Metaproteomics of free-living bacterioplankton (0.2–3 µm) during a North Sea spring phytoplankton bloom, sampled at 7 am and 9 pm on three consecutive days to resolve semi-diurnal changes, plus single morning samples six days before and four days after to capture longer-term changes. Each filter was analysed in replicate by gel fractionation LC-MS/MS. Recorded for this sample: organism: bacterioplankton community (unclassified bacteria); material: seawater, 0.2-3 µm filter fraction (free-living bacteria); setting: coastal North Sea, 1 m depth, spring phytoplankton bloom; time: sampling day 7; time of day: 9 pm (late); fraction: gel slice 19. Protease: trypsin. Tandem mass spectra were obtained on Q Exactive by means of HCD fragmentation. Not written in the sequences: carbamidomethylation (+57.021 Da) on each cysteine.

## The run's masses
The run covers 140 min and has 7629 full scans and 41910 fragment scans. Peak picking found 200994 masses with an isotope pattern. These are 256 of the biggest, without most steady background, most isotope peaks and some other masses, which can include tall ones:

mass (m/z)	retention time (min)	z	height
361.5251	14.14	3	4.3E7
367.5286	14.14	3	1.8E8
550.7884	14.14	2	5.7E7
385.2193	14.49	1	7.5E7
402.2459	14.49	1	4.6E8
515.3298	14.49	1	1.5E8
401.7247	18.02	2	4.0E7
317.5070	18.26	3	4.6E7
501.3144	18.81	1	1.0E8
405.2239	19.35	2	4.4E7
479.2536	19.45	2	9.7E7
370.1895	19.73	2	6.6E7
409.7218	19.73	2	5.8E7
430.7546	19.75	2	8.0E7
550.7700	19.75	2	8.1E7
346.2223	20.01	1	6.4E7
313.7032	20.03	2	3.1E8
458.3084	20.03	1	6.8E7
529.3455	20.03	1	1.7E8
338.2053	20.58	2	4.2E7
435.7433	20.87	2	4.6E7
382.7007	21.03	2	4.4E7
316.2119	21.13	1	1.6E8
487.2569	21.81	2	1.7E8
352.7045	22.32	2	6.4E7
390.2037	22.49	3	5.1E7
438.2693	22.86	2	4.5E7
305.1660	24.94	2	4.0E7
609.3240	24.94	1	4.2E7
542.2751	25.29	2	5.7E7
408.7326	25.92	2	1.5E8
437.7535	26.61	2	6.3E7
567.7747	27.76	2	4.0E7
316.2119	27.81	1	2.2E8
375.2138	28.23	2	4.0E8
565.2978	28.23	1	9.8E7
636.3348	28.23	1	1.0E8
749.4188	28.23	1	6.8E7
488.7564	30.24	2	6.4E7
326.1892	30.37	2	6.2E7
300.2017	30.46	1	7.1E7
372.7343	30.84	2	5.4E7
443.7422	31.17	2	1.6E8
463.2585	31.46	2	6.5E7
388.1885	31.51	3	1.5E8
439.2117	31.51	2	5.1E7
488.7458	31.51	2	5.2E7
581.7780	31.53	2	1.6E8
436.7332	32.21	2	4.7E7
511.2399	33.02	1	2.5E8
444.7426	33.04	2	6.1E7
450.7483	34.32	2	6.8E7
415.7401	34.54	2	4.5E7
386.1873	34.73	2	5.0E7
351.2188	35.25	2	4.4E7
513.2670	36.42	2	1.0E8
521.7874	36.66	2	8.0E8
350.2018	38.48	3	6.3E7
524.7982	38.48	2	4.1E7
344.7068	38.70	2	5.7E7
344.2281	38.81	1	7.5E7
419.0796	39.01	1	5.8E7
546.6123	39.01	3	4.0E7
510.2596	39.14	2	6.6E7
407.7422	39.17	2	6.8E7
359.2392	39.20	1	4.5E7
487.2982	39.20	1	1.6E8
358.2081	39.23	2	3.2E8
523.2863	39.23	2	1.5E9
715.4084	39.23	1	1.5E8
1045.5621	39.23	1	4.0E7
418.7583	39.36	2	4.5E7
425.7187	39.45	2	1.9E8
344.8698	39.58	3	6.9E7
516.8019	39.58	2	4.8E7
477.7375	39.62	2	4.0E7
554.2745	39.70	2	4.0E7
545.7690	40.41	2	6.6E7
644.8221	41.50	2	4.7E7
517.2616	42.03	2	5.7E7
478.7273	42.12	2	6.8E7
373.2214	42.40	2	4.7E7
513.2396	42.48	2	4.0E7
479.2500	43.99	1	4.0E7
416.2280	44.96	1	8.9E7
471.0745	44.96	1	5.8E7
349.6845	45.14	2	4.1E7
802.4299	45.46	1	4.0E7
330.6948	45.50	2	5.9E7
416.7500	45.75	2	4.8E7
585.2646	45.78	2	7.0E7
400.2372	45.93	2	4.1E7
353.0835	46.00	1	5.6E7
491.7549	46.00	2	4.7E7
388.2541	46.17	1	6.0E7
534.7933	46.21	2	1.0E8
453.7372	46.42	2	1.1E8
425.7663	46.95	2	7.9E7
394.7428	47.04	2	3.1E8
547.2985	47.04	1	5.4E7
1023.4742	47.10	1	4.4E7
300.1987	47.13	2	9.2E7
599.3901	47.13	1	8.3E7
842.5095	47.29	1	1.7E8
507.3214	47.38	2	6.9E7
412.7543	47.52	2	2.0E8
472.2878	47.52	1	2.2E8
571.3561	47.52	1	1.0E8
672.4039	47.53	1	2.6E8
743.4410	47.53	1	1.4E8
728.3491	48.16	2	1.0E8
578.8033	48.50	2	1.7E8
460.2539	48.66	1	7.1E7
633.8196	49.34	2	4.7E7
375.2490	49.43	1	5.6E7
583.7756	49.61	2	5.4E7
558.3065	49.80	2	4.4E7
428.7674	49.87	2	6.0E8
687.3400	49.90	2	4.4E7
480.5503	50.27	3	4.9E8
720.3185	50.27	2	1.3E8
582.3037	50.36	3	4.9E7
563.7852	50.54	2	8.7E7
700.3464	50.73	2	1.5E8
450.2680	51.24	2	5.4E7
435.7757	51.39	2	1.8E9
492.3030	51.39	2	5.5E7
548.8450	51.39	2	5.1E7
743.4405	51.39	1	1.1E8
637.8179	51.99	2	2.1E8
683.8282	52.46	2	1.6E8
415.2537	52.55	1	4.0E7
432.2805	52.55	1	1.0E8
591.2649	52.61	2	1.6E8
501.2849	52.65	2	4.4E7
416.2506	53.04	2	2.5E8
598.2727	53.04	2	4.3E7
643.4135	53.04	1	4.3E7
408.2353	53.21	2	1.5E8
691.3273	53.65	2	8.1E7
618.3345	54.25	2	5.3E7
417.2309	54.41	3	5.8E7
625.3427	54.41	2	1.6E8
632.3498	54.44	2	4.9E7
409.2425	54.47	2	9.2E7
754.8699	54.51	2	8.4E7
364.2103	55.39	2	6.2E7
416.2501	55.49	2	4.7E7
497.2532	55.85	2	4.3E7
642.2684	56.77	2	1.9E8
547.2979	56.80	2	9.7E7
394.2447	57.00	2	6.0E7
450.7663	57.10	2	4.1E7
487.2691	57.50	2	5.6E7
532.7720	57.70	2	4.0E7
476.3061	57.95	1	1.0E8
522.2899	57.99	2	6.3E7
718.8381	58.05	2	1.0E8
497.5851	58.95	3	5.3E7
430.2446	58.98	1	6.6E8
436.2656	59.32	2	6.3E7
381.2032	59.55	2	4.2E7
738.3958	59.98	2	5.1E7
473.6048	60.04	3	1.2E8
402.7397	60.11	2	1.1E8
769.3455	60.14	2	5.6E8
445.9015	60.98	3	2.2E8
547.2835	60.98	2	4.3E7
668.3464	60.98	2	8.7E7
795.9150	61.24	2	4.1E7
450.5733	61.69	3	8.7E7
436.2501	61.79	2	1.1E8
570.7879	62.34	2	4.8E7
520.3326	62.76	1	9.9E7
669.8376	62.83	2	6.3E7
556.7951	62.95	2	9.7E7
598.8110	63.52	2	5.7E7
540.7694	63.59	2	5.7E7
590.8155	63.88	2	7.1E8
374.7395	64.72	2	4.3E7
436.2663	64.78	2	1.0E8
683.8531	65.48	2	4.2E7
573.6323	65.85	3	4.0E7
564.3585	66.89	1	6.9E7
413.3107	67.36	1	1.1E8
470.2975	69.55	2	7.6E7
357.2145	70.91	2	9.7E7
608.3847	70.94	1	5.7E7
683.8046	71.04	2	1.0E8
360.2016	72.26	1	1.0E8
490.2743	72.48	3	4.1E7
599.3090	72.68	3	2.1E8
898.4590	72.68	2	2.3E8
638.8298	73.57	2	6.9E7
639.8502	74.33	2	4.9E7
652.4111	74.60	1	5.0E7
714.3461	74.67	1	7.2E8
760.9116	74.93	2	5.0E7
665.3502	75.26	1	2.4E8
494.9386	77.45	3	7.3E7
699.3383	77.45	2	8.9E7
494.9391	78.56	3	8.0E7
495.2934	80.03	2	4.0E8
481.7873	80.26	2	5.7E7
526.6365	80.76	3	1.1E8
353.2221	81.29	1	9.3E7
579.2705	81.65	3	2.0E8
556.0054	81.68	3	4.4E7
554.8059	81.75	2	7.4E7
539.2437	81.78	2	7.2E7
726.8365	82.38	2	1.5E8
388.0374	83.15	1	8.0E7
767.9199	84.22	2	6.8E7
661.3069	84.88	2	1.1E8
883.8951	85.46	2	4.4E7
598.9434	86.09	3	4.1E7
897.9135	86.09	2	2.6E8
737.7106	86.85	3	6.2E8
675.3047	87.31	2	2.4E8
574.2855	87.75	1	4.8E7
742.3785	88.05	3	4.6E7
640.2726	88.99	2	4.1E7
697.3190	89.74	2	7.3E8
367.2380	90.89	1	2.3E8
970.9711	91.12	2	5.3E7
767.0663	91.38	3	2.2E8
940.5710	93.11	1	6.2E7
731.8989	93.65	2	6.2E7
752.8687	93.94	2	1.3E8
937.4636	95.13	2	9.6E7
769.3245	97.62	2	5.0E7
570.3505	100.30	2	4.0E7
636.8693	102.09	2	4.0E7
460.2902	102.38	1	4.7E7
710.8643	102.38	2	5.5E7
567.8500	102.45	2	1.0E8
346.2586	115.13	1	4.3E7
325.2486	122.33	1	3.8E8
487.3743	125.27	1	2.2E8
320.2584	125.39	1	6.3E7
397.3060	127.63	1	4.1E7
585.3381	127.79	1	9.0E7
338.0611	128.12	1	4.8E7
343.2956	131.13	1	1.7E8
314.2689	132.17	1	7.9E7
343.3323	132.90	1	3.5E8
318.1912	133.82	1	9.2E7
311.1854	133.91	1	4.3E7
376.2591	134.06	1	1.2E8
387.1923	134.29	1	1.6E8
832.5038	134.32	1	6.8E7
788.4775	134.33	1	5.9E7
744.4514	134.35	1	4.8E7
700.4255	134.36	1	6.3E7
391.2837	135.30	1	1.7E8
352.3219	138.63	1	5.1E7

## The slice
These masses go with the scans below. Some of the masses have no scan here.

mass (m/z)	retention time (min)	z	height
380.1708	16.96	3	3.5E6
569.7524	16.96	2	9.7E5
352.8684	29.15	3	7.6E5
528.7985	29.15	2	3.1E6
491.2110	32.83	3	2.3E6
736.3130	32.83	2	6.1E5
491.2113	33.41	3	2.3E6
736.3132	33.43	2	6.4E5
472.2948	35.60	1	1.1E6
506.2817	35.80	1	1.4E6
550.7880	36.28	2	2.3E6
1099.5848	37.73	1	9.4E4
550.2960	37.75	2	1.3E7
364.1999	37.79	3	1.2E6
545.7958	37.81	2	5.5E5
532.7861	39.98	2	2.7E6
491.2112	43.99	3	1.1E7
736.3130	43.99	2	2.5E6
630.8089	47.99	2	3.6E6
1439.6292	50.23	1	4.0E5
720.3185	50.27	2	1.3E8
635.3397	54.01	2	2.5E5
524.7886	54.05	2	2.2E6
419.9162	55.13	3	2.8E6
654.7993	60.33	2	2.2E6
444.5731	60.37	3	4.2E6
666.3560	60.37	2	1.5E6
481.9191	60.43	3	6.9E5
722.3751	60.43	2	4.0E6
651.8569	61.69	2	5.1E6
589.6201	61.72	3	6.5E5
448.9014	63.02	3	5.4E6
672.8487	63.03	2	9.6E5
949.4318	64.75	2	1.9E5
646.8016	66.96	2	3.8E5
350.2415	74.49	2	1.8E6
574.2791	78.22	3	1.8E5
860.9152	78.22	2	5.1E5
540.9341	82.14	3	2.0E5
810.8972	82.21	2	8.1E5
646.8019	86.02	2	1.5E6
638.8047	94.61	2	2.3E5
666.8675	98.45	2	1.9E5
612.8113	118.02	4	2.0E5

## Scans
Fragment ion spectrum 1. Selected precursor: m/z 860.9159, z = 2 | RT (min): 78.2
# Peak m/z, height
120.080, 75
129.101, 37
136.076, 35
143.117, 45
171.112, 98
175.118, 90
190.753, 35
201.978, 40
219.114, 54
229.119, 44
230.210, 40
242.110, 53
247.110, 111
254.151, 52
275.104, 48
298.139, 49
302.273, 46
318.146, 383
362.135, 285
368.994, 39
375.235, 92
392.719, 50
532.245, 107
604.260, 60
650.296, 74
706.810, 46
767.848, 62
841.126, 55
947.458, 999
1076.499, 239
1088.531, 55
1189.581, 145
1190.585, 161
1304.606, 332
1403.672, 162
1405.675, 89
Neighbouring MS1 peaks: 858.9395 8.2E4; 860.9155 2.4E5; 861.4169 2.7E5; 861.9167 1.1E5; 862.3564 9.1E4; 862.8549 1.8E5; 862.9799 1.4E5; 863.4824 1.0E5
ID: AVM[+15.9949]VDLEPTVCDSIR, probability 0.99
What each peak is:
a2	143.12
b2	171.11
y1	175.12
int VM[+15.9949]-CO	219.11
int DL	229.12
int VM[+15.9949]	247.11
b3-CH4SO	254.15
b3	318.15
int M[+15.9949]VD	362.14
y3	375.24
b5	532.25
y8	947.46
y9	1076.50
y10	1189.58
y10 isotope	1190.59
y11	1304.61
y12	1403.67

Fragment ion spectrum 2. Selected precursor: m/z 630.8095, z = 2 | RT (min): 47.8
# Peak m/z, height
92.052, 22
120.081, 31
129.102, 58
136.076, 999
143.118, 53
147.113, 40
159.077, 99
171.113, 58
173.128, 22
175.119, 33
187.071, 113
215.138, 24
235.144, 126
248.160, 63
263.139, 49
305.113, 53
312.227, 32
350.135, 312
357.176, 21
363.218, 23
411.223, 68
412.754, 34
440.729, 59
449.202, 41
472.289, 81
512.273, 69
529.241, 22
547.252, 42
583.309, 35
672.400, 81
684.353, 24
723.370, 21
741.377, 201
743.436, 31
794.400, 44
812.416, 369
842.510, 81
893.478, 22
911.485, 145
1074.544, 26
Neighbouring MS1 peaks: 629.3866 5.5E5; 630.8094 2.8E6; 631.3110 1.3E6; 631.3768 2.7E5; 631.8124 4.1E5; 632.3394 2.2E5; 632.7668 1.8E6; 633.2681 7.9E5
ID: DAYVAGTATYTK, probability 0.99
What each peak is:
y1-H2O	129.10
Imm-Y	136.08
int VA-CO	143.12
y1	147.11
a2	159.08
int VA	171.11
b2	187.07
int YV-CO	235.14
y2	248.16
int YV	263.14
b3	350.14
y3	411.22
b4	449.20
y4	512.27
y5	583.31
y6	684.35
y7-H2O	723.37
y7	741.38
y8-H2O	794.40
y8	812.42
y9-H2O	893.48
y9	911.49
y10	1074.54

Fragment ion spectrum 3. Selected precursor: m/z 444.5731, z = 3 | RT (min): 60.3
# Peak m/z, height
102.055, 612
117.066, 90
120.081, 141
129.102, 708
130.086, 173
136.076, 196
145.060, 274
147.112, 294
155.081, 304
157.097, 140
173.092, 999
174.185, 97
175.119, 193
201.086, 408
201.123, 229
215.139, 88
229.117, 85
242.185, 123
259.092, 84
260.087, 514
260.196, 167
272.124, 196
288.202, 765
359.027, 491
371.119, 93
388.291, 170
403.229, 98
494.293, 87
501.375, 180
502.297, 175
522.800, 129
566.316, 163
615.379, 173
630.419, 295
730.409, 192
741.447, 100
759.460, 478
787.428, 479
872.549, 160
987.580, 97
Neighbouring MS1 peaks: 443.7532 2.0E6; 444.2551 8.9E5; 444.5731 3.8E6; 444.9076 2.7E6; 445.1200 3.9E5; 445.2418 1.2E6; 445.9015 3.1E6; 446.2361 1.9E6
ID: AESGDLEELKIK, probability 0.99
What each peak is:
Imm-E	102.06
y1-H2O	129.10
y1-NH3	130.09
y1	147.11
a2	173.09
b2	201.09
y2-H2O	242.19
int SGD	260.09
y2	260.20
y3	388.29
y8++	494.29
y4	501.38
y9++	522.80
y10++	566.32
y5	630.42
y6-H2O	741.45
y6	759.46
y7	872.55
y8	987.58

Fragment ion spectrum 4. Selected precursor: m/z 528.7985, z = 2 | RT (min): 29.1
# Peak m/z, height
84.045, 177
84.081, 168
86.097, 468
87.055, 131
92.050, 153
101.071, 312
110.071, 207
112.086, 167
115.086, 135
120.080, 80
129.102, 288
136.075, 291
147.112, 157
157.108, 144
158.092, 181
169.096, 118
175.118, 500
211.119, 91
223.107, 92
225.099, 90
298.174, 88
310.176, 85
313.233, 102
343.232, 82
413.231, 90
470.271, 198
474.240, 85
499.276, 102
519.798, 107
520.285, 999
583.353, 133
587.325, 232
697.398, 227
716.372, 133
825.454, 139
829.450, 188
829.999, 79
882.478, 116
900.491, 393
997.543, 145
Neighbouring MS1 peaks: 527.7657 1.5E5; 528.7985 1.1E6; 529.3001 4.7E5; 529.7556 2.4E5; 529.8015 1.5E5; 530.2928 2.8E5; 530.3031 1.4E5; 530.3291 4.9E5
ID: RAIELNQGR, probability 0.99
What each peak is:
Imm-E-H2O	84.05
Imm-L/I	86.10
Imm-N	87.06
Imm-Q	101.07
Imm-R-NH3	112.09
y1-H2O	157.11
y1-NH3	158.09
y1	175.12
b2-NH3	211.12
a3	313.23
b7++	413.23
b4	470.27
y4	474.24
prec-H2O++	519.80
prec-NH3++	520.29
b5	583.35
y5	587.33
b6	697.40
y6	716.37
b7	825.45
y7	829.45
b8	882.48
y8	900.49

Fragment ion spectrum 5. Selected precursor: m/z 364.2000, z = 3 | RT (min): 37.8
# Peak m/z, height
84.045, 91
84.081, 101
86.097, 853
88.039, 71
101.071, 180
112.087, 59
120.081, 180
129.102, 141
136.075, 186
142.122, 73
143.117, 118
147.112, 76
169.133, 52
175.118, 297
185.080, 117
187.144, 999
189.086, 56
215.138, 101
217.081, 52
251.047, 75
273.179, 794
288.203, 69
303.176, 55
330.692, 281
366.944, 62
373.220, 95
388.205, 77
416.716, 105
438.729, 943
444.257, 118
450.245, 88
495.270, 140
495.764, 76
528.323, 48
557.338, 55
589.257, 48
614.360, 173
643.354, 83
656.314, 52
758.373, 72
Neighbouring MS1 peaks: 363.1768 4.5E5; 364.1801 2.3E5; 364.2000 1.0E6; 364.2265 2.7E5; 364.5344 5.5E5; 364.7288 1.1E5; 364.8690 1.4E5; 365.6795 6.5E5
ID: TITDDTRIR, probability 0.99
What each peak is:
Imm-L/I	86.10
Imm-D	88.04
Imm-R-NH3	112.09
y1	175.12
a2	187.14
int TD-CO	189.09
b2	215.14
int TD	217.08
y4++	273.18
y2	288.20
y5++	330.69
y6++	388.21
y7++	438.73
y8++	495.27
y4-NH3	528.32
y5-NH3	643.35
y6-NH3	758.37

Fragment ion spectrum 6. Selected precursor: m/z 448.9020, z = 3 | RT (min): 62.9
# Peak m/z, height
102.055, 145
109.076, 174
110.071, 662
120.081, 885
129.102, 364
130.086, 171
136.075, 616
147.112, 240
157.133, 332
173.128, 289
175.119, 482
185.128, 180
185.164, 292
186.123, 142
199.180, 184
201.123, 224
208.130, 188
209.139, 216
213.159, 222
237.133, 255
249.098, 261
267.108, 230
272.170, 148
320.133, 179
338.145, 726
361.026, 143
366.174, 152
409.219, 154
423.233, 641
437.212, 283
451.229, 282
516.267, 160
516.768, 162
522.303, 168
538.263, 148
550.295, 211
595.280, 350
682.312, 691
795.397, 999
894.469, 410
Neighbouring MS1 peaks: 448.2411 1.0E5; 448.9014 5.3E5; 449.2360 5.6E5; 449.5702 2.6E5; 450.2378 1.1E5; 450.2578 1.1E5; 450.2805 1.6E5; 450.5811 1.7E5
ID: IAEHVLSGDFTR, probability 0.99
What each peak is:
Imm-E	102.06
Imm-H	110.07
Imm-F	120.08
a2	157.13
int LS-CO	173.13
y1	175.12
b2	185.13
int VL-CO	185.16
int LS	201.12
int HV-CO	209.14
int VL	213.16
int HV	237.13
int EH-H2O	249.10
int EH	267.11
int AEH-H2O	320.13
int AEH	338.15
int EHV	366.17
y3	423.23
int AEHV	437.21
b4	451.23
y9++	516.27
y9++ isotope	516.77
a5	522.30
y4	538.26
b5	550.30
y5	595.28
y6	682.31
y7	795.40
y8	894.47

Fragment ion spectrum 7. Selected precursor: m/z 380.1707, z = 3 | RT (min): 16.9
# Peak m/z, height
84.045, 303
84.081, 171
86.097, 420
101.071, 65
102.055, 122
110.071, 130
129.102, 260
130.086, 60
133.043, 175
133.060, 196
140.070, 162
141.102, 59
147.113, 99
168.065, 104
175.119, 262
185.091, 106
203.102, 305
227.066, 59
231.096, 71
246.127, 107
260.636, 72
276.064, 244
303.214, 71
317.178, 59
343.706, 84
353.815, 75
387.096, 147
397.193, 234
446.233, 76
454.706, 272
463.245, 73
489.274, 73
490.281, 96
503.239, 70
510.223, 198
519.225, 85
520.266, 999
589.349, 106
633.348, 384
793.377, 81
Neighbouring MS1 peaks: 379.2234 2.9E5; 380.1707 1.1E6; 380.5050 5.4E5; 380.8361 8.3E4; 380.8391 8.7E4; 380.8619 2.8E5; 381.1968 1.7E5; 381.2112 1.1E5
ID: TEDCIGCKR, probability 0.99
What each peak is:
Imm-E-H2O	84.05
Imm-K-NH3	84.08
Imm-L/I	86.10
Imm-E	102.06
Imm-C(cam)	133.04
y1	175.12
a2	203.10
b2	231.10
y4++	260.64
int DC	276.06
y2	303.21
y5++	317.18
y6++	397.19
y7++	454.71
y3	463.25
y4-NH3	503.24
y8-H2O++	510.22
y8++	519.23
y4	520.27
y5	633.35
y6	793.38

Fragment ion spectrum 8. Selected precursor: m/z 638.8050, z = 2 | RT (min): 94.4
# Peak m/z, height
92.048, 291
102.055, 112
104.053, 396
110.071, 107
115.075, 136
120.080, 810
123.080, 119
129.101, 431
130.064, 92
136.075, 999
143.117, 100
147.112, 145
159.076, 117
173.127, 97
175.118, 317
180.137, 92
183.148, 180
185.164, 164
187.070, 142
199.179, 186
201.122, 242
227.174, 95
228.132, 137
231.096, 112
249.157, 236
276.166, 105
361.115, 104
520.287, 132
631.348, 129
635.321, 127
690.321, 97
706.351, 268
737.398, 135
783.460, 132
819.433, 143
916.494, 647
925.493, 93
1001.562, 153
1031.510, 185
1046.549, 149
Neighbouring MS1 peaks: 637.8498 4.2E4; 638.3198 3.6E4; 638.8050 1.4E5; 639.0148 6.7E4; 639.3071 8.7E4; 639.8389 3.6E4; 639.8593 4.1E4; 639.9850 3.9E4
ID: MNDPIADMLTR, probability 0.99
What each peak is:
Imm-M	104.05
y1	175.12
y2	276.17
b3	361.12
y4	520.29
y5	635.32
y6	706.35
y7	819.43
y8	916.49
y9	1031.51

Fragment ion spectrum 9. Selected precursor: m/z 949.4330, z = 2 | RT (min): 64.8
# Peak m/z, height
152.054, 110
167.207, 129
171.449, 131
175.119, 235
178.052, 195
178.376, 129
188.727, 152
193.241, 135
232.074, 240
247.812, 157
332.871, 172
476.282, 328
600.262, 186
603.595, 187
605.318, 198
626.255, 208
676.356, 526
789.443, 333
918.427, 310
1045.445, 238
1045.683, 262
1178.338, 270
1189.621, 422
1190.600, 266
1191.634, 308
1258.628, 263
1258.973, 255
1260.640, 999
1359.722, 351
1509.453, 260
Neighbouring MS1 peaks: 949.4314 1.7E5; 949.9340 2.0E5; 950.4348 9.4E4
ID: ACCM[+15.9949]VANNTAIAETLSR, probability 0.99
What each peak is:
y1	175.12
b2	232.07
y4	476.28
y5	605.32
y6	676.36
y7	789.44
y11	1189.62
y12	1260.64
y13	1359.72

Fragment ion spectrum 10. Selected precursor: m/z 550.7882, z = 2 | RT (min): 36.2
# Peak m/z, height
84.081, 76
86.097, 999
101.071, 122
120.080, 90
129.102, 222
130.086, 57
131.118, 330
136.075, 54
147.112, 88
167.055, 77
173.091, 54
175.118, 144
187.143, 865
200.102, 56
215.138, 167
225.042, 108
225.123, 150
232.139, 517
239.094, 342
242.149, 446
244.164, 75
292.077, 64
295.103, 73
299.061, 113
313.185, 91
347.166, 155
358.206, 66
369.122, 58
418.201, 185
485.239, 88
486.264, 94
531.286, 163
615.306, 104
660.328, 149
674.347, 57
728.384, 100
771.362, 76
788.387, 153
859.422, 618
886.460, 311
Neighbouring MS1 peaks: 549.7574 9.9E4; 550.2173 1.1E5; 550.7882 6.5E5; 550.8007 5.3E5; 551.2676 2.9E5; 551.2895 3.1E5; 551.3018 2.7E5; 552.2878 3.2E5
ID: LQAQEIAN[+0.9840]GR, probability 0.99
What each peak is:
Imm-L/I	86.10
Imm-Q	101.07
y1	175.12
int QA	200.10
b2-NH3	225.12
y2	232.14
b2	242.15
b3	313.19
y3	347.17
y4	418.20
y9-H2O++	485.24
y5	531.29
y6	660.33
y7-NH3	771.36
y7	788.39
y8	859.42

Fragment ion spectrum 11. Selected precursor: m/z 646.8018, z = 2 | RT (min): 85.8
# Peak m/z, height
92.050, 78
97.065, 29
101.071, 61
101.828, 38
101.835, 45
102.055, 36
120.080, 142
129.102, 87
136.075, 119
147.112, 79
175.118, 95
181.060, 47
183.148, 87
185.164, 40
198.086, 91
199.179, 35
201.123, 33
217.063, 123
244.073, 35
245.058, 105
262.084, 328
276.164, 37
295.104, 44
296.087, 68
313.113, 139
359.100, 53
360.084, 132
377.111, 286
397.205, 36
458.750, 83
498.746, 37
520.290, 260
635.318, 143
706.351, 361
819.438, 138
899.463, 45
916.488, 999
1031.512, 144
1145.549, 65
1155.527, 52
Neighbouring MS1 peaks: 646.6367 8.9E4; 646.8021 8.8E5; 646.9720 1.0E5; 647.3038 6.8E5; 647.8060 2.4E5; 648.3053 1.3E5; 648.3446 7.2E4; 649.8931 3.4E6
Compared with scan 8, the neutral mass is about 15.99 Da heavier. The peaks in common include scan 8's y1, y2, y4, y5, y6, y7, y8 and y9. Moved by the same mass: scan 8's b3 to 377.11.
ID: M[+15.9949]NDPIADMLTR, probability 0.99
What each peak is:
y1	175.12
b2-CH4SO	198.09
b2-H2O	244.07
b2-NH3	245.06
b2	262.08
y2	276.16
b3-CH4SO	313.11
b3-H2O	359.10
b3-NH3	360.08
b3	377.11
int DPIA	397.21
y8++	458.75
y4	520.29
y5	635.32
y6	706.35
y7	819.44
y8-NH3	899.46
y8	916.49
y9	1031.51
y10	1145.55

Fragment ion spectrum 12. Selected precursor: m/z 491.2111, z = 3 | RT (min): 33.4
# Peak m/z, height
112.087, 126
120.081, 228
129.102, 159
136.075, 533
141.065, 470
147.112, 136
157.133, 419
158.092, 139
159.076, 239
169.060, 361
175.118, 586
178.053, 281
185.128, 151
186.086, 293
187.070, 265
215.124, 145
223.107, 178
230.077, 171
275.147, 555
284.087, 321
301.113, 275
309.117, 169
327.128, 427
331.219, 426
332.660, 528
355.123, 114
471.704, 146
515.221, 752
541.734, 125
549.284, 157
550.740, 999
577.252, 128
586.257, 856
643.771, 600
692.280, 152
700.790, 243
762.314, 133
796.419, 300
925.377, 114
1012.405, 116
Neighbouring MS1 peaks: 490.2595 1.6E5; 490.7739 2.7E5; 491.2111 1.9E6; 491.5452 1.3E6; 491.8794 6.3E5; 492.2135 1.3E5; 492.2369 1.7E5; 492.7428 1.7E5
ID: ANDAASYDDW[+31.9898]RR, probability 0.90
What each peak is:
Imm-R-NH3	112.09
Imm-Y	136.08
int AS-H2O	141.07
a2	158.09
int AS	159.08
b2-NH3	169.06
y1	175.12
b2	186.09
int DA	187.07
int ND	230.08
y3++	275.15
b3-NH3	284.09
b3	301.11
y2	331.22
y4++	332.66
b4-NH3	355.12
y6++	471.70
y7++	515.22
y8-H2O++	541.73
y3	549.28
y8++	550.74
y9-H2O++	577.25
y9++	586.26
y10++	643.77
y11-NH3++	692.28
y11++	700.79
y5-NH3	762.31
y6-NH3	925.38
y7-NH3	1012.41

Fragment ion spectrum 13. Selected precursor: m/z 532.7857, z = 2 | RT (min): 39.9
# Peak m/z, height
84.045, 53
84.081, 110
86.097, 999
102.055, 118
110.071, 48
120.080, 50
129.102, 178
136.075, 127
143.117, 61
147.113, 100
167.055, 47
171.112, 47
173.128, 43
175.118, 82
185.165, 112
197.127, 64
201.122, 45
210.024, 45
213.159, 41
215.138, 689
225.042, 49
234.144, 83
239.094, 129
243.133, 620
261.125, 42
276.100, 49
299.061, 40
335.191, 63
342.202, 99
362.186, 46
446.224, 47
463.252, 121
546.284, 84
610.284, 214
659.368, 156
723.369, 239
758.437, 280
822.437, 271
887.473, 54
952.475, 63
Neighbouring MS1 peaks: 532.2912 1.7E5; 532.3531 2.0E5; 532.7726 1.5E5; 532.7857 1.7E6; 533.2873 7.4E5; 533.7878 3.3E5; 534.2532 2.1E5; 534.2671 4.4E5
ID: LEVIM[+15.9949]QTSK, probability 0.99
What each peak is:
Imm-E-H2O	84.05
Imm-K-NH3	84.08
Imm-L/I	86.10
Imm-E	102.06
y1-H2O	129.10
y1	147.11
int VI-CO	185.17
int VI	213.16
a2	215.14
y2	234.14
b2	243.13
int IM[+15.9949]	261.13
int M[+15.9949]Q	276.10
y3	335.19
b3	342.20
y6++	362.19
y4-NH3	446.22
y4	463.25
y5-CH4SO	546.28
y5	610.28
y6-CH4SO	659.37
y6	723.37
y7-CH4SO	758.44
y7	822.44

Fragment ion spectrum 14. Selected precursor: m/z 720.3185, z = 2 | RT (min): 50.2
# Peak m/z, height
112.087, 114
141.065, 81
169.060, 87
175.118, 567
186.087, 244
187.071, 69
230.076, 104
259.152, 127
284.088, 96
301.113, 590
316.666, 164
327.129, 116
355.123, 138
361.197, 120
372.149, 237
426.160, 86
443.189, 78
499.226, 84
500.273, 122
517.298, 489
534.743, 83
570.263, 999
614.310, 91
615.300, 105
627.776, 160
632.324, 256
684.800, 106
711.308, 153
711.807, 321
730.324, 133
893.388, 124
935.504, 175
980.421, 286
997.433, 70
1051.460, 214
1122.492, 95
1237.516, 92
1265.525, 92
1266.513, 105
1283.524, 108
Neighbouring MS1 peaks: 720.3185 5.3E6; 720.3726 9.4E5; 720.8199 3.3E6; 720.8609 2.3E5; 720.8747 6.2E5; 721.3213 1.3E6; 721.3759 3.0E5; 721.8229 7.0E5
Relative to scan 12, the neutral mass is about 31.99 Da lighter. The peaks in common include scan 12's b2, b3 and y1. Moved by the same mass, divided by the ion's charge: scan 12's y3 to 517.30, y7++ to 499.23, y8++ to 534.74, y9++ to 570.26, y10++ to 627.78.
ID: ANDAASYDDWRR, probability 0.99
What each peak is:
Imm-R-NH3	112.09
b2-NH3	169.06
y1	175.12
b2	186.09
int DA	187.07
int ND	230.08
b3-NH3	284.09
b3	301.11
b4-NH3	355.12
b4	372.15
b5-NH3	426.16
b5	443.19
y7++	499.23
y3-NH3	500.27
y3	517.30
y8++	534.74
y9++	570.26
y4-H2O	614.31
y4-NH3	615.30
y10++	627.78
y4	632.32
y11++	684.80
prec-H2O++	711.31
prec-NH3++	711.81
y5-NH3	730.32
y6-NH3	893.39
y7-NH3	980.42
y8-NH3	1051.46
y9-NH3	1122.49
y10-NH3	1237.52
b11	1265.53

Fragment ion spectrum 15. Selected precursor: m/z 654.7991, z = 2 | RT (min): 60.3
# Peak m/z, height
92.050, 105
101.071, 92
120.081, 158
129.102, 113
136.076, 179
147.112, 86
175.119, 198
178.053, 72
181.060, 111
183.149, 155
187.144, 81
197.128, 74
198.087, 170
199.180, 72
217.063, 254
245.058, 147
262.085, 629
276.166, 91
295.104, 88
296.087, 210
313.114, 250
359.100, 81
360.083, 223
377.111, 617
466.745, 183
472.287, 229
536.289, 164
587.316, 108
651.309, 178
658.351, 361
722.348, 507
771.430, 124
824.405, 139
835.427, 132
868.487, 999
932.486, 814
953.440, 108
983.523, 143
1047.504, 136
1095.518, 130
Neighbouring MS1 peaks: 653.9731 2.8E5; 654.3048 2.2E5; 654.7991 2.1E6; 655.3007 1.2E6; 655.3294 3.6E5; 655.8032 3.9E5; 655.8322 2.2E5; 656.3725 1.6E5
Against scan 11, the neutral mass is about 15.99 Da heavier. Shared peaks include scan 11's b2, b3, y1 and y2. Shifted by that mass: that scan's y4 to 536.29, y5 to 651.31, y6 to 722.35, y7 to 835.43, y8 to 932.49.
ID: M[+15.9949]NDPIADM[+15.9949]LTR, probability 0.99
What each peak is:
y1	175.12
b2-CH4SO	198.09
b2-NH3	245.06
b2	262.09
y2	276.17
b3-CH4SO	313.11
b3-H2O	359.10
b3-NH3	360.08
b3	377.11
y8++	466.75
y4-CH4SO	472.29
y4	536.29
y5-CH4SO	587.32
y5	651.31
y6-CH4SO	658.35
y6	722.35
y7-CH4SO	771.43
y7	835.43
y8-CH4SO	868.49
y8	932.49
y9	1047.50

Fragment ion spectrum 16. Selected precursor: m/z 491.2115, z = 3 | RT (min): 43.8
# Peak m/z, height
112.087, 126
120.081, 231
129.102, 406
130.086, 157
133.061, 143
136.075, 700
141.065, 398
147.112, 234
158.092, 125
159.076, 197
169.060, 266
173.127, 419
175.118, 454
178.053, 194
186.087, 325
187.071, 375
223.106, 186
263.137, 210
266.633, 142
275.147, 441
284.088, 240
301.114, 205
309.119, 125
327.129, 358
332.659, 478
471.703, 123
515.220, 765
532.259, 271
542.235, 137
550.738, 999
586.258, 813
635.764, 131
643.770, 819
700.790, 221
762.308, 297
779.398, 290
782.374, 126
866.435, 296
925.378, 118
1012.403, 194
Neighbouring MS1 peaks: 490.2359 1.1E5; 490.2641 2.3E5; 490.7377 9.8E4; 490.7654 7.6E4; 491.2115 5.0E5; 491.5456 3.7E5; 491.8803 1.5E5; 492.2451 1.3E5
The same precursor as scan 12, but 10 min later. The peaks in common include scan 12's y3++, y4++, y6++, y7++, y8++, y9++, y10++ and y11++.
ID: ANDAASYDDW[+31.9898]RR, probability 0.90
What each peak is:
Imm-R-NH3	112.09
Imm-Y	136.08
int AS-H2O	141.07
a2	158.09
int AS	159.08
b2-NH3	169.06
y1	175.12
b2	186.09
int DA	187.07
y3-NH3++	266.63
y3++	275.15
b3-NH3	284.09
b3	301.11
y4++	332.66
y6++	471.70
y7++	515.22
y3-NH3	532.26
y8++	550.74
y9++	586.26
y10++	643.77
y11++	700.79
y5-NH3	762.31
y6-NH3	925.38
y7-NH3	1012.40

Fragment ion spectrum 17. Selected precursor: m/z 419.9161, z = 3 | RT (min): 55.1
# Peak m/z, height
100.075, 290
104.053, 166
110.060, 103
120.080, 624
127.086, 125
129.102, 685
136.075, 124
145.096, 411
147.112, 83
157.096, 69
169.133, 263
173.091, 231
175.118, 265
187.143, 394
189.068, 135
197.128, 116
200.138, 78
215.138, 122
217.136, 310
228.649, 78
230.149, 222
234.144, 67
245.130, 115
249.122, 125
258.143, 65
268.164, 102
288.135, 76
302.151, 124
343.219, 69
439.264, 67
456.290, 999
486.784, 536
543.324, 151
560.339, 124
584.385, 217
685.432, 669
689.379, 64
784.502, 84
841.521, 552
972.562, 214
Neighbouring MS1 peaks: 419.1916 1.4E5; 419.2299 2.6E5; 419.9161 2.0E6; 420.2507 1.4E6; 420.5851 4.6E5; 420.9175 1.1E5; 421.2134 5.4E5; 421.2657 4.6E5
ID: unidentified

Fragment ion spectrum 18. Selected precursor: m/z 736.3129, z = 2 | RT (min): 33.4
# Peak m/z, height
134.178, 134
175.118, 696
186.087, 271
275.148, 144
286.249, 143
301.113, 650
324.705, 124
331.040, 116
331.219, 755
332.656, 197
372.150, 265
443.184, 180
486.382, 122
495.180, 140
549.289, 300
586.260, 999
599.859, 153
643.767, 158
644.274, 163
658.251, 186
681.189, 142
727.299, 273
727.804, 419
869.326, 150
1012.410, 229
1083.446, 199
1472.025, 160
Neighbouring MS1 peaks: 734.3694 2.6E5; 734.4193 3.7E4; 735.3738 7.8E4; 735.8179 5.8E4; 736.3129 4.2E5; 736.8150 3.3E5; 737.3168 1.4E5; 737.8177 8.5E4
Same neutral mass as scan 12, at another charge and at about the same time. Shared peaks include that scan's b2, b3, y1, y2, y3, y9++ and y10++.
ID: ANDAASYDDW[+31.9898]RR, probability 0.90
What each peak is:
y1	175.12
b2	186.09
b3	301.11
y2	331.22
b4	372.15
b5	443.18
y3	549.29
y9++	586.26
y10++	643.77
y10++ isotope	644.27
prec-H2O++	727.30
prec-NH3++	727.80
y7-NH3	1012.41
y8-NH3	1083.45

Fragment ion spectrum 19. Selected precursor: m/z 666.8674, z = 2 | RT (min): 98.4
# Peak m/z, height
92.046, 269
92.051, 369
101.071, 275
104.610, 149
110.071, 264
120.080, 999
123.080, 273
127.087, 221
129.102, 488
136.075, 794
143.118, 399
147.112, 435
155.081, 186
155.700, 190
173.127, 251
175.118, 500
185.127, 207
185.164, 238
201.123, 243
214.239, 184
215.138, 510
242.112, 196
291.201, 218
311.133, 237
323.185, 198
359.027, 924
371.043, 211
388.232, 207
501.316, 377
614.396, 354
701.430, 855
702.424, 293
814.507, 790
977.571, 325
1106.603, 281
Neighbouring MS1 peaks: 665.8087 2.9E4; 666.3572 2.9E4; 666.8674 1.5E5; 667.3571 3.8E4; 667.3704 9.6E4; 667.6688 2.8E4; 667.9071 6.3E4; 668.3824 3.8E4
ID: GPSNYLSLLVNR, probability 0.99
What each peak is:
a2	127.09
Imm-Y	136.08
b2	155.08
y1	175.12
b3	242.11
y3	388.23
y4	501.32
y5	614.40
y6	701.43
y7	814.51
y8	977.57

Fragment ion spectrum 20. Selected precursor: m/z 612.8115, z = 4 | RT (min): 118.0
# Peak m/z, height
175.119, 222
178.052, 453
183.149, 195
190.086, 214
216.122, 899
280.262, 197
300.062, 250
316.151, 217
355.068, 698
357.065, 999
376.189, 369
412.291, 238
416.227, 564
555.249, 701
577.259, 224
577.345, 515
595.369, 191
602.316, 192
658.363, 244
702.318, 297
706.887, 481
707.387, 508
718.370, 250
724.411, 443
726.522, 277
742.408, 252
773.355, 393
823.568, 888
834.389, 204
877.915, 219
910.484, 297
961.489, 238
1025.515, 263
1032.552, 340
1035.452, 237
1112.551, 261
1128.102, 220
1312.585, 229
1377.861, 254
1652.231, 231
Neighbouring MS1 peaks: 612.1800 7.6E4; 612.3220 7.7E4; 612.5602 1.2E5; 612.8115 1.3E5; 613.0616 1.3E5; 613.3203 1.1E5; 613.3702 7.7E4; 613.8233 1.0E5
ID: REPGDFAFDPLGLAKDEATLER with an M+1 precursor, probability 0.90
What each peak is:
y1	175.12
b5	555.25
y12++	658.36
b6	702.32
y13++	706.89
y13++ isotope	707.39
y6	718.37
b7	773.36
y8	961.49
b9	1035.45

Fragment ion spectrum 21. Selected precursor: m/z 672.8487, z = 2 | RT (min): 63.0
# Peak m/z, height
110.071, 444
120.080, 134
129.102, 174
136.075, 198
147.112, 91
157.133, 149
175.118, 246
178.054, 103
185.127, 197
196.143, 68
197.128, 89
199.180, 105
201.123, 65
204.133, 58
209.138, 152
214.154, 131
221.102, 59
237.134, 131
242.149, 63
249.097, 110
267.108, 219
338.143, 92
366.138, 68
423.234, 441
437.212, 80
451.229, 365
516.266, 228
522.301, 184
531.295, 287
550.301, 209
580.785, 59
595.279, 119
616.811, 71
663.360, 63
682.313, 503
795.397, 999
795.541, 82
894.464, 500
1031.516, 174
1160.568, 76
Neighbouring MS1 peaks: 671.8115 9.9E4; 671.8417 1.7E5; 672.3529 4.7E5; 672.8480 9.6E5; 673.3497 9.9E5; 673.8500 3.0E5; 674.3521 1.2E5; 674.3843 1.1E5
The same neutral mass as scan 6, at another charge and at about the same time. Recurring here: that scan's b5, y1, y3, y5, y6, y7, y8 and y9++.
ID: IAEHVLSGDFTR, probability 0.99
What each peak is:
Imm-H	110.07
Imm-F	120.08
a2	157.13
y1	175.12
b2	185.13
int LS	201.12
int HV-CO	209.14
int HV	237.13
int EH-H2O	249.10
int EH	267.11
int AEH	338.14
y3	423.23
int AEHV	437.21
b4	451.23
y9++	516.27
a5	522.30
b5	550.30
y10++	580.79
y5	595.28
y6	682.31
y7	795.40
y8	894.46
y9	1031.52
y10	1160.57

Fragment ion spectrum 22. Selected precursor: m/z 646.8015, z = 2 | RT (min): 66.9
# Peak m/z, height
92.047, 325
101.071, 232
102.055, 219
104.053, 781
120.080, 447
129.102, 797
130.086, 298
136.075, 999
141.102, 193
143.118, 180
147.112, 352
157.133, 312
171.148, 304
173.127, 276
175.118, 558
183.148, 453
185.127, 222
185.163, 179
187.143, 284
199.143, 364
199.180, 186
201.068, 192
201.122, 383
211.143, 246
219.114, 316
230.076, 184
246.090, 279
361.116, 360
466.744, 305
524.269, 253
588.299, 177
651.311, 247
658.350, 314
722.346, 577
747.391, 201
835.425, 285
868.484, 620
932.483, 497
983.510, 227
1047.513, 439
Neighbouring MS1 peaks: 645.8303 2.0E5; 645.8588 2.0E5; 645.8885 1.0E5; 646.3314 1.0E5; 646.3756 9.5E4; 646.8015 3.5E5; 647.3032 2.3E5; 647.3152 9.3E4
Against scan 15, the neutral mass is about 16.00 Da lighter. Shared peaks include that scan's y1, y5, y6, y7, y8, y8++ and y9. Shifted by that mass: scan 15's b2 to 246.09, b3 to 361.12.
ID: MNDPIADM[+15.9949]LTR, probability 0.99
What each peak is:
Imm-M	104.05
y1	175.12
b2	246.09
b3	361.12
y8++	466.74
y5	651.31
y6-CH4SO	658.35
y6	722.35
y7	835.43
y8-CH4SO	868.48
y8	932.48
y9-CH4SO	983.51
y9	1047.51

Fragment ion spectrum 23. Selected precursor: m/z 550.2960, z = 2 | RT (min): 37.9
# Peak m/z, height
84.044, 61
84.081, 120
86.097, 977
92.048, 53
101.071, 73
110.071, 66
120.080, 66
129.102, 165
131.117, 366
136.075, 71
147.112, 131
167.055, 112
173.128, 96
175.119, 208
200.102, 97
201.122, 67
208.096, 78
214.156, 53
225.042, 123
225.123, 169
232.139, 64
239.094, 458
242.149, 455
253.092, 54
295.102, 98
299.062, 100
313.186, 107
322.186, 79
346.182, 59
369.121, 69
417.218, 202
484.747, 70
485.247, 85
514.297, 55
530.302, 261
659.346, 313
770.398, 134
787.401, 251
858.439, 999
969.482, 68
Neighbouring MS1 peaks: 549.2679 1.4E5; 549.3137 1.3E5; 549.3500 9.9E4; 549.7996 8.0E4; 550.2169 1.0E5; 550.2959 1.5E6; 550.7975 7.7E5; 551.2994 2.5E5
Against scan 10, the neutral mass is about 0.98 Da lighter. Recurring here: scan 10's b2, b3, y1 and y2. Shifted by that mass: that scan's y3 to 346.18, y4 to 417.22, y5 to 530.30, y6 to 659.35, y7 to 787.40.
ID: LQAQEIANGR, probability 0.99
What each peak is:
Imm-E-H2O	84.04
Imm-L/I	86.10
Imm-Q	101.07
y1	175.12
int QA	200.10
a2	214.16
b2-NH3	225.12
y2	232.14
b2	242.15
b3	313.19
y3	346.18
y4	417.22
y9-H2O++	484.75
y9-H2O++ isotope	485.25
y5	530.30
y6	659.35
y7	787.40
y8	858.44

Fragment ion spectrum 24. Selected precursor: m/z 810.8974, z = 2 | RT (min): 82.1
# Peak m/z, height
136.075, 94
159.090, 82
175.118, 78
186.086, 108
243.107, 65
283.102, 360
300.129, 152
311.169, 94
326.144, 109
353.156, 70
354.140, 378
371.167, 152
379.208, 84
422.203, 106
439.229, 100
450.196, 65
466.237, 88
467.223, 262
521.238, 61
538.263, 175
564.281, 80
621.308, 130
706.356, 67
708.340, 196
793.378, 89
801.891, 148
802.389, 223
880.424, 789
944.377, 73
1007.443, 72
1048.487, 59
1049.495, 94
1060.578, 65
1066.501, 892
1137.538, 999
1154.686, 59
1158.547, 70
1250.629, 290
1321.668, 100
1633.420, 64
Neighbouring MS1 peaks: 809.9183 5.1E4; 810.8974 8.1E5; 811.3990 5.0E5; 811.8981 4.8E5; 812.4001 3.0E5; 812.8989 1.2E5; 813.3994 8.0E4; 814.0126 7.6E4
ID: QGNALAWATSGGQGFR, probability 0.99
What each peak is:
Imm-W	159.09
y1	175.12
b2	186.09
int GNA	243.11
b3-NH3	283.10
b3	300.13
b4-H2O	353.16
b4-NH3	354.14
b4	371.17
y3	379.21
b5-H2O	466.24
b5-NH3	467.22
b6-NH3	538.26
y5	564.28
y6	621.31
y7	708.34
prec-H2O++	801.89
prec-NH3++	802.39
y9	880.42
y10-H2O	1048.49
y10	1066.50
y11	1137.54
y12	1250.63
y13	1321.67

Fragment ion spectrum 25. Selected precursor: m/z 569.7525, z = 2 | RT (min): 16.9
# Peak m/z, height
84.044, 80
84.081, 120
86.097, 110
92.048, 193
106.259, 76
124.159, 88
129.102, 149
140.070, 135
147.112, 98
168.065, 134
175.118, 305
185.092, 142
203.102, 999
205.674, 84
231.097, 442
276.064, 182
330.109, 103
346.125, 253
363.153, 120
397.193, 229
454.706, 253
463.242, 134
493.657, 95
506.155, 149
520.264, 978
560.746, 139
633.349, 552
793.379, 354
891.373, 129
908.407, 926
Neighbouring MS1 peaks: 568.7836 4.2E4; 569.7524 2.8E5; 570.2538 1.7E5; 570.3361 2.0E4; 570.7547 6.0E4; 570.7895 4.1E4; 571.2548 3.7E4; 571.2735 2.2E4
The same neutral mass as scan 7, at another charge and at about the same time. Shared peaks include that scan's b2, y1, y3, y4, y5, y6, y6++ and y7++.
ID: TEDCIGCKR, probability 0.99
What each peak is:
Imm-E-H2O	84.04
Imm-K-NH3	84.08
Imm-L/I	86.10
y1	175.12
a2	203.10
b2	231.10
int DC	276.06
b3	346.13
y6++	397.19
y7++	454.71
y3	463.24
b4	506.16
y4	520.26
prec-H2O++	560.75
y5	633.35
y6	793.38
y7-NH3	891.37
y7	908.41

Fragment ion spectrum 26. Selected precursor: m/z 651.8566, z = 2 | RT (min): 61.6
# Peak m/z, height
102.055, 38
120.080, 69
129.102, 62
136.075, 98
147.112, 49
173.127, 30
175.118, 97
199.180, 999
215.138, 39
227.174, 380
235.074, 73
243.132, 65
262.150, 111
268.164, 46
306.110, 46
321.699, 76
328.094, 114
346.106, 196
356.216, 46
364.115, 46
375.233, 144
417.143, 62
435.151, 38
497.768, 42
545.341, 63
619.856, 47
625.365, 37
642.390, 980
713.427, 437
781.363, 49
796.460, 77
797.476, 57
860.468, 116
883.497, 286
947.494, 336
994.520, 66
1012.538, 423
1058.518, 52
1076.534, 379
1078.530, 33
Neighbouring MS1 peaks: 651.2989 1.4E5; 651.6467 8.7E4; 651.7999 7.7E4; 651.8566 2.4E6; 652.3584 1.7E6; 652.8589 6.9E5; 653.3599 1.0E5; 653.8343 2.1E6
ID: not identified

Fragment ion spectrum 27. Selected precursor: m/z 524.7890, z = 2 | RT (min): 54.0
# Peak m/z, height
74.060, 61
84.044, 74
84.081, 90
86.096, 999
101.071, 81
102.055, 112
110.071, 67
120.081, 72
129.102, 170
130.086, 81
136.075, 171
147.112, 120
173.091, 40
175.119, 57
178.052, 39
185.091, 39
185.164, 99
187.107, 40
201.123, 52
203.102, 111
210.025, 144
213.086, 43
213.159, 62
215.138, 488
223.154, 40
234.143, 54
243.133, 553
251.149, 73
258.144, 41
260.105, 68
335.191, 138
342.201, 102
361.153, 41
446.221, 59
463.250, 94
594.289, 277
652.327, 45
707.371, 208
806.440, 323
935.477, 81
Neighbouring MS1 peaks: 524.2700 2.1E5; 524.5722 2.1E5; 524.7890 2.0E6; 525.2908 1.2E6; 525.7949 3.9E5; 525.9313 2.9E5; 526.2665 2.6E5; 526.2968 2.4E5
Compared with scan 13, this peptide measures about 15.99 Da lighter. Shared peaks include scan 13's b2, b3, y1, y2, y3 and y4. Moved by the same mass: scan 13's y5 to 594.29, y6 to 707.37, y7 to 806.44.
ID: LEVIMQTSK, probability 0.99
What each peak is:
Imm-T	74.06
Imm-E-H2O	84.04
Imm-K-NH3	84.08
Imm-L/I	86.10
Imm-Q	101.07
Imm-E	102.06
y1-H2O	129.10
y1-NH3	130.09
y1	147.11
int VI-CO	185.16
int VI	213.16
a2	215.14
y2	234.14
b2	243.13
int MQ	260.11
y3	335.19
b3	342.20
int MQT	361.15
y4-NH3	446.22
y4	463.25
y5	594.29
y6	707.37
y7	806.44
y8	935.48

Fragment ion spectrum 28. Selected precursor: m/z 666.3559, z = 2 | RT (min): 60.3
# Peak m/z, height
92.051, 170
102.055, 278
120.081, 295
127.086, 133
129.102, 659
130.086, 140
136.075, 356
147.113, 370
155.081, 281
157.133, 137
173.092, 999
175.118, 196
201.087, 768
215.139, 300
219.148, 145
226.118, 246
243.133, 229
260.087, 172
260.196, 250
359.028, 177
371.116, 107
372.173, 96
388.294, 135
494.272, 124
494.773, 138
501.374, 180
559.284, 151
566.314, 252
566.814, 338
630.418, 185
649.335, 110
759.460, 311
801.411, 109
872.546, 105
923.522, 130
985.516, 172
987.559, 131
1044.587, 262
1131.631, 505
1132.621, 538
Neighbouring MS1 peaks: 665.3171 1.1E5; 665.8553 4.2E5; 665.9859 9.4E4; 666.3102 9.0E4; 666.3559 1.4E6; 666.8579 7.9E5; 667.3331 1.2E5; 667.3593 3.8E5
The same neutral mass as scan 3, at another charge and at about the same time. The peaks in common include scan 3's y2, y3, y4, y5, y6, y7, y8 and y10++.
ID: AESGDLEELKIK, probability 0.99
What each peak is:
Imm-E	102.06
y1-H2O	129.10
y1-NH3	130.09
y1	147.11
a2	173.09
b2	201.09
int LE-CO	215.14
int LE	243.13
int SGD	260.09
y2	260.20
int LEE	372.17
y3	388.29
y4	501.37
y10++	566.31
y10++ isotope	566.81
y5	630.42
y6	759.46
y7	872.55
y8	987.56
y9	1044.59
y10	1131.63

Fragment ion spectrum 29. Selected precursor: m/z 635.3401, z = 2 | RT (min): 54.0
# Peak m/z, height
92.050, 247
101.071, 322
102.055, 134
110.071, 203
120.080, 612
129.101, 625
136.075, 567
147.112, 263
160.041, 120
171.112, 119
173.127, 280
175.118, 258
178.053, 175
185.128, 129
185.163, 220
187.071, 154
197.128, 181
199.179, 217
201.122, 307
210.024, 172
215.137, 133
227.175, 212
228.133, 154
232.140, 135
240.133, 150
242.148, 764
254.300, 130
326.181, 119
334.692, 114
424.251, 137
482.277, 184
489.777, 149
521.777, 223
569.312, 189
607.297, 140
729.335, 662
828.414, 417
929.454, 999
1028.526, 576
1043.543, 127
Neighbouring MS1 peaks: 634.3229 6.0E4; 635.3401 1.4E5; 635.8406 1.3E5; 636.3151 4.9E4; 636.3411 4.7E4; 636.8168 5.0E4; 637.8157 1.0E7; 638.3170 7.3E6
ID: GAIVTVCSHLGR, probability 0.99
What each peak is:
a2	101.07
Imm-H	110.07
int LG	171.11
int VT-CO	173.13
y1	175.12
int AI	185.13
int VT	201.12
y2	232.14
b3	242.15
b5-H2O	424.25
y4	482.28
y5	569.31
y6	729.34
y7	828.41
y8	929.45
y9	1028.53

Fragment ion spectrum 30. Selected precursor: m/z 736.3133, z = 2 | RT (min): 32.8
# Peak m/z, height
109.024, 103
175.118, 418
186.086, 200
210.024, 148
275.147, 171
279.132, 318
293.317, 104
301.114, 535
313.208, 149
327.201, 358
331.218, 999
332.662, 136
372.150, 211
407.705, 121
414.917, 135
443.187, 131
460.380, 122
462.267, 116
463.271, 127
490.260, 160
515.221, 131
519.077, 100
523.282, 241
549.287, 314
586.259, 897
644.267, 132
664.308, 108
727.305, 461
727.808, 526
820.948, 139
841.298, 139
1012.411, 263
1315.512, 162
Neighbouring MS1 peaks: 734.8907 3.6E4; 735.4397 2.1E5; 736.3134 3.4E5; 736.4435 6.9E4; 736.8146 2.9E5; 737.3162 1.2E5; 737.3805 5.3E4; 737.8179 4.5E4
Same neutral mass as scan 12, at another charge. Recurring here: that scan's b2, b3, y1, y2, y3, y7++ and y9++.
ID: ANDAASYDDW[+31.9898]RR, probability 0.90
What each peak is:
y1	175.12
b2	186.09
b3	301.11
y2-H2O	313.21
y2	331.22
b4	372.15
b5	443.19
y7++	515.22
y3	549.29
y9++	586.26
y4	664.31
prec-H2O++	727.31
prec-H2O++ isotope	727.81
y7-NH3	1012.41

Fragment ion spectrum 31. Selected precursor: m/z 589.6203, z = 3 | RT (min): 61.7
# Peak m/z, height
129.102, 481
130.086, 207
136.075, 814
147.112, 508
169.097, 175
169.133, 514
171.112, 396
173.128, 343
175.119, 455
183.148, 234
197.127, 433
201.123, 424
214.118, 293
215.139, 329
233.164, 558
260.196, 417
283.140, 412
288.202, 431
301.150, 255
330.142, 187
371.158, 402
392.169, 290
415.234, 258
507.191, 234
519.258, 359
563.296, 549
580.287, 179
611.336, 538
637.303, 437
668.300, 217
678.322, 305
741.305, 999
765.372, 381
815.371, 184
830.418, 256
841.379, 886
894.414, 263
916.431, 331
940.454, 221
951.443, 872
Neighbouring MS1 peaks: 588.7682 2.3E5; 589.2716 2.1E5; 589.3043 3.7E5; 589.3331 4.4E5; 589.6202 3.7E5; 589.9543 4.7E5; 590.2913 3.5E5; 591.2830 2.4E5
ID: VNSISDVTPIPHN[+0.9840]GCR, probability 0.90
What each peak is:
y1	175.12
b2	214.12
b3-H2O	283.14
b3	301.15
y6++	371.16
y3	392.17
y4	507.19
y12-H2O++	668.30
y6	741.31
y8	951.44

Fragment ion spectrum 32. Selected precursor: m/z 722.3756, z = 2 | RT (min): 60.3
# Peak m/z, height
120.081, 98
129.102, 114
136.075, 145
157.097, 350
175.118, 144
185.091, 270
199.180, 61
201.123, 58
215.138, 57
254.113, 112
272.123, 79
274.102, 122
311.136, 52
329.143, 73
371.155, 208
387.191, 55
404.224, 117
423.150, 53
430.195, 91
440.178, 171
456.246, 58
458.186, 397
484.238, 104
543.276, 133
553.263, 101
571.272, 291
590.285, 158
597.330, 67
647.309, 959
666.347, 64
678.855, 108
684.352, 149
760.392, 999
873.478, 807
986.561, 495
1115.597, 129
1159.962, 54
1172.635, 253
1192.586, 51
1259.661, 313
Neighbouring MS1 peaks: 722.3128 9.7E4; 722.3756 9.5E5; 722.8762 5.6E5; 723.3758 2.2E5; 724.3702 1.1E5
ID: SPSGEIILGGETQR, probability 0.99
What each peak is:
a2	157.10
y1	175.12
b2	185.09
b3-H2O	254.11
b3	272.12
int SGE	274.10
b4-H2O	311.14
b4	329.14
int PSGE	371.16
y3	404.22
a5	430.20
b5-H2O	440.18
b5	458.19
int PSGEI	484.24
a6	543.28
b6-H2O	553.26
b6	571.27
y5	590.29
y6	647.31
b7-H2O	666.35
y13++	678.86
b7	684.35
y7	760.39
y8	873.48
y9	986.56
y10	1115.60
y11	1172.64
y12	1259.66

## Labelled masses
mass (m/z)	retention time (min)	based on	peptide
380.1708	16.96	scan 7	TEDCIGCKR
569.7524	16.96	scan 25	TEDCIGCKR
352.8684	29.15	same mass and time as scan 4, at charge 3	RAIELNQGR
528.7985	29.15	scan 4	RAIELNQGR
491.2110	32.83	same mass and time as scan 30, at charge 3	ANDAASYDDW[+31.9898]RR
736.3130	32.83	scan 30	ANDAASYDDW[+31.9898]RR
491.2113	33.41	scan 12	ANDAASYDDW[+31.9898]RR
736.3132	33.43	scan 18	ANDAASYDDW[+31.9898]RR
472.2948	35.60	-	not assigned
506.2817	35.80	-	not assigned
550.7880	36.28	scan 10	LQAQEIAN[+0.9840]GR
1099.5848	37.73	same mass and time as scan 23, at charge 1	LQAQEIANGR
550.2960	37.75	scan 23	LQAQEIANGR
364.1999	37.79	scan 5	TITDDTRIR
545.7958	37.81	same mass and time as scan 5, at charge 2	TITDDTRIR
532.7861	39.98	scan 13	LEVIM[+15.9949]QTSK
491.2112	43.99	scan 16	ANDAASYDDW[+31.9898]RR
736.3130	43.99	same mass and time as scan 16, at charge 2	ANDAASYDDW[+31.9898]RR
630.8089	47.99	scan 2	DAYVAGTATYTK
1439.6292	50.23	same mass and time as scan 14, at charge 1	ANDAASYDDWRR
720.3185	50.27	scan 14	ANDAASYDDWRR
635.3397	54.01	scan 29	GAIVTVCSHLGR
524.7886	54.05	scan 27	LEVIMQTSK
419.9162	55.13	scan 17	not assigned
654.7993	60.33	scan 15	M[+15.9949]NDPIADM[+15.9949]LTR
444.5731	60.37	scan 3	AESGDLEELKIK
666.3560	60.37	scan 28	AESGDLEELKIK
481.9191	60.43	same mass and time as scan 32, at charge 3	SPSGEIILGGETQR
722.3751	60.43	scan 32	SPSGEIILGGETQR
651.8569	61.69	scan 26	not assigned
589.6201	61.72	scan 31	VNSISDVTPIPHN[+0.9840]GCR
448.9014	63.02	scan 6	IAEHVLSGDFTR
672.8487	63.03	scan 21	IAEHVLSGDFTR
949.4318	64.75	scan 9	ACCM[+15.9949]VANNTAIAETLSR
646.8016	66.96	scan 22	MNDPIADM[+15.9949]LTR
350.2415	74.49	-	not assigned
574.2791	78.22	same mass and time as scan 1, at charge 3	AVM[+15.9949]VDLEPTVCDSIR
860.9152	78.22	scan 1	AVM[+15.9949]VDLEPTVCDSIR
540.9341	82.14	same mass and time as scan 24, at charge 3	QGNALAWATSGGQGFR
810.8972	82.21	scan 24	QGNALAWATSGGQGFR
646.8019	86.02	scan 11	M[+15.9949]NDPIADMLTR
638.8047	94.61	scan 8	MNDPIADMLTR
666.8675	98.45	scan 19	GPSNYLSLLVNR
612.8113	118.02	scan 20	REPGDFAFDPLGLAKDEATLER with an M+1 precursor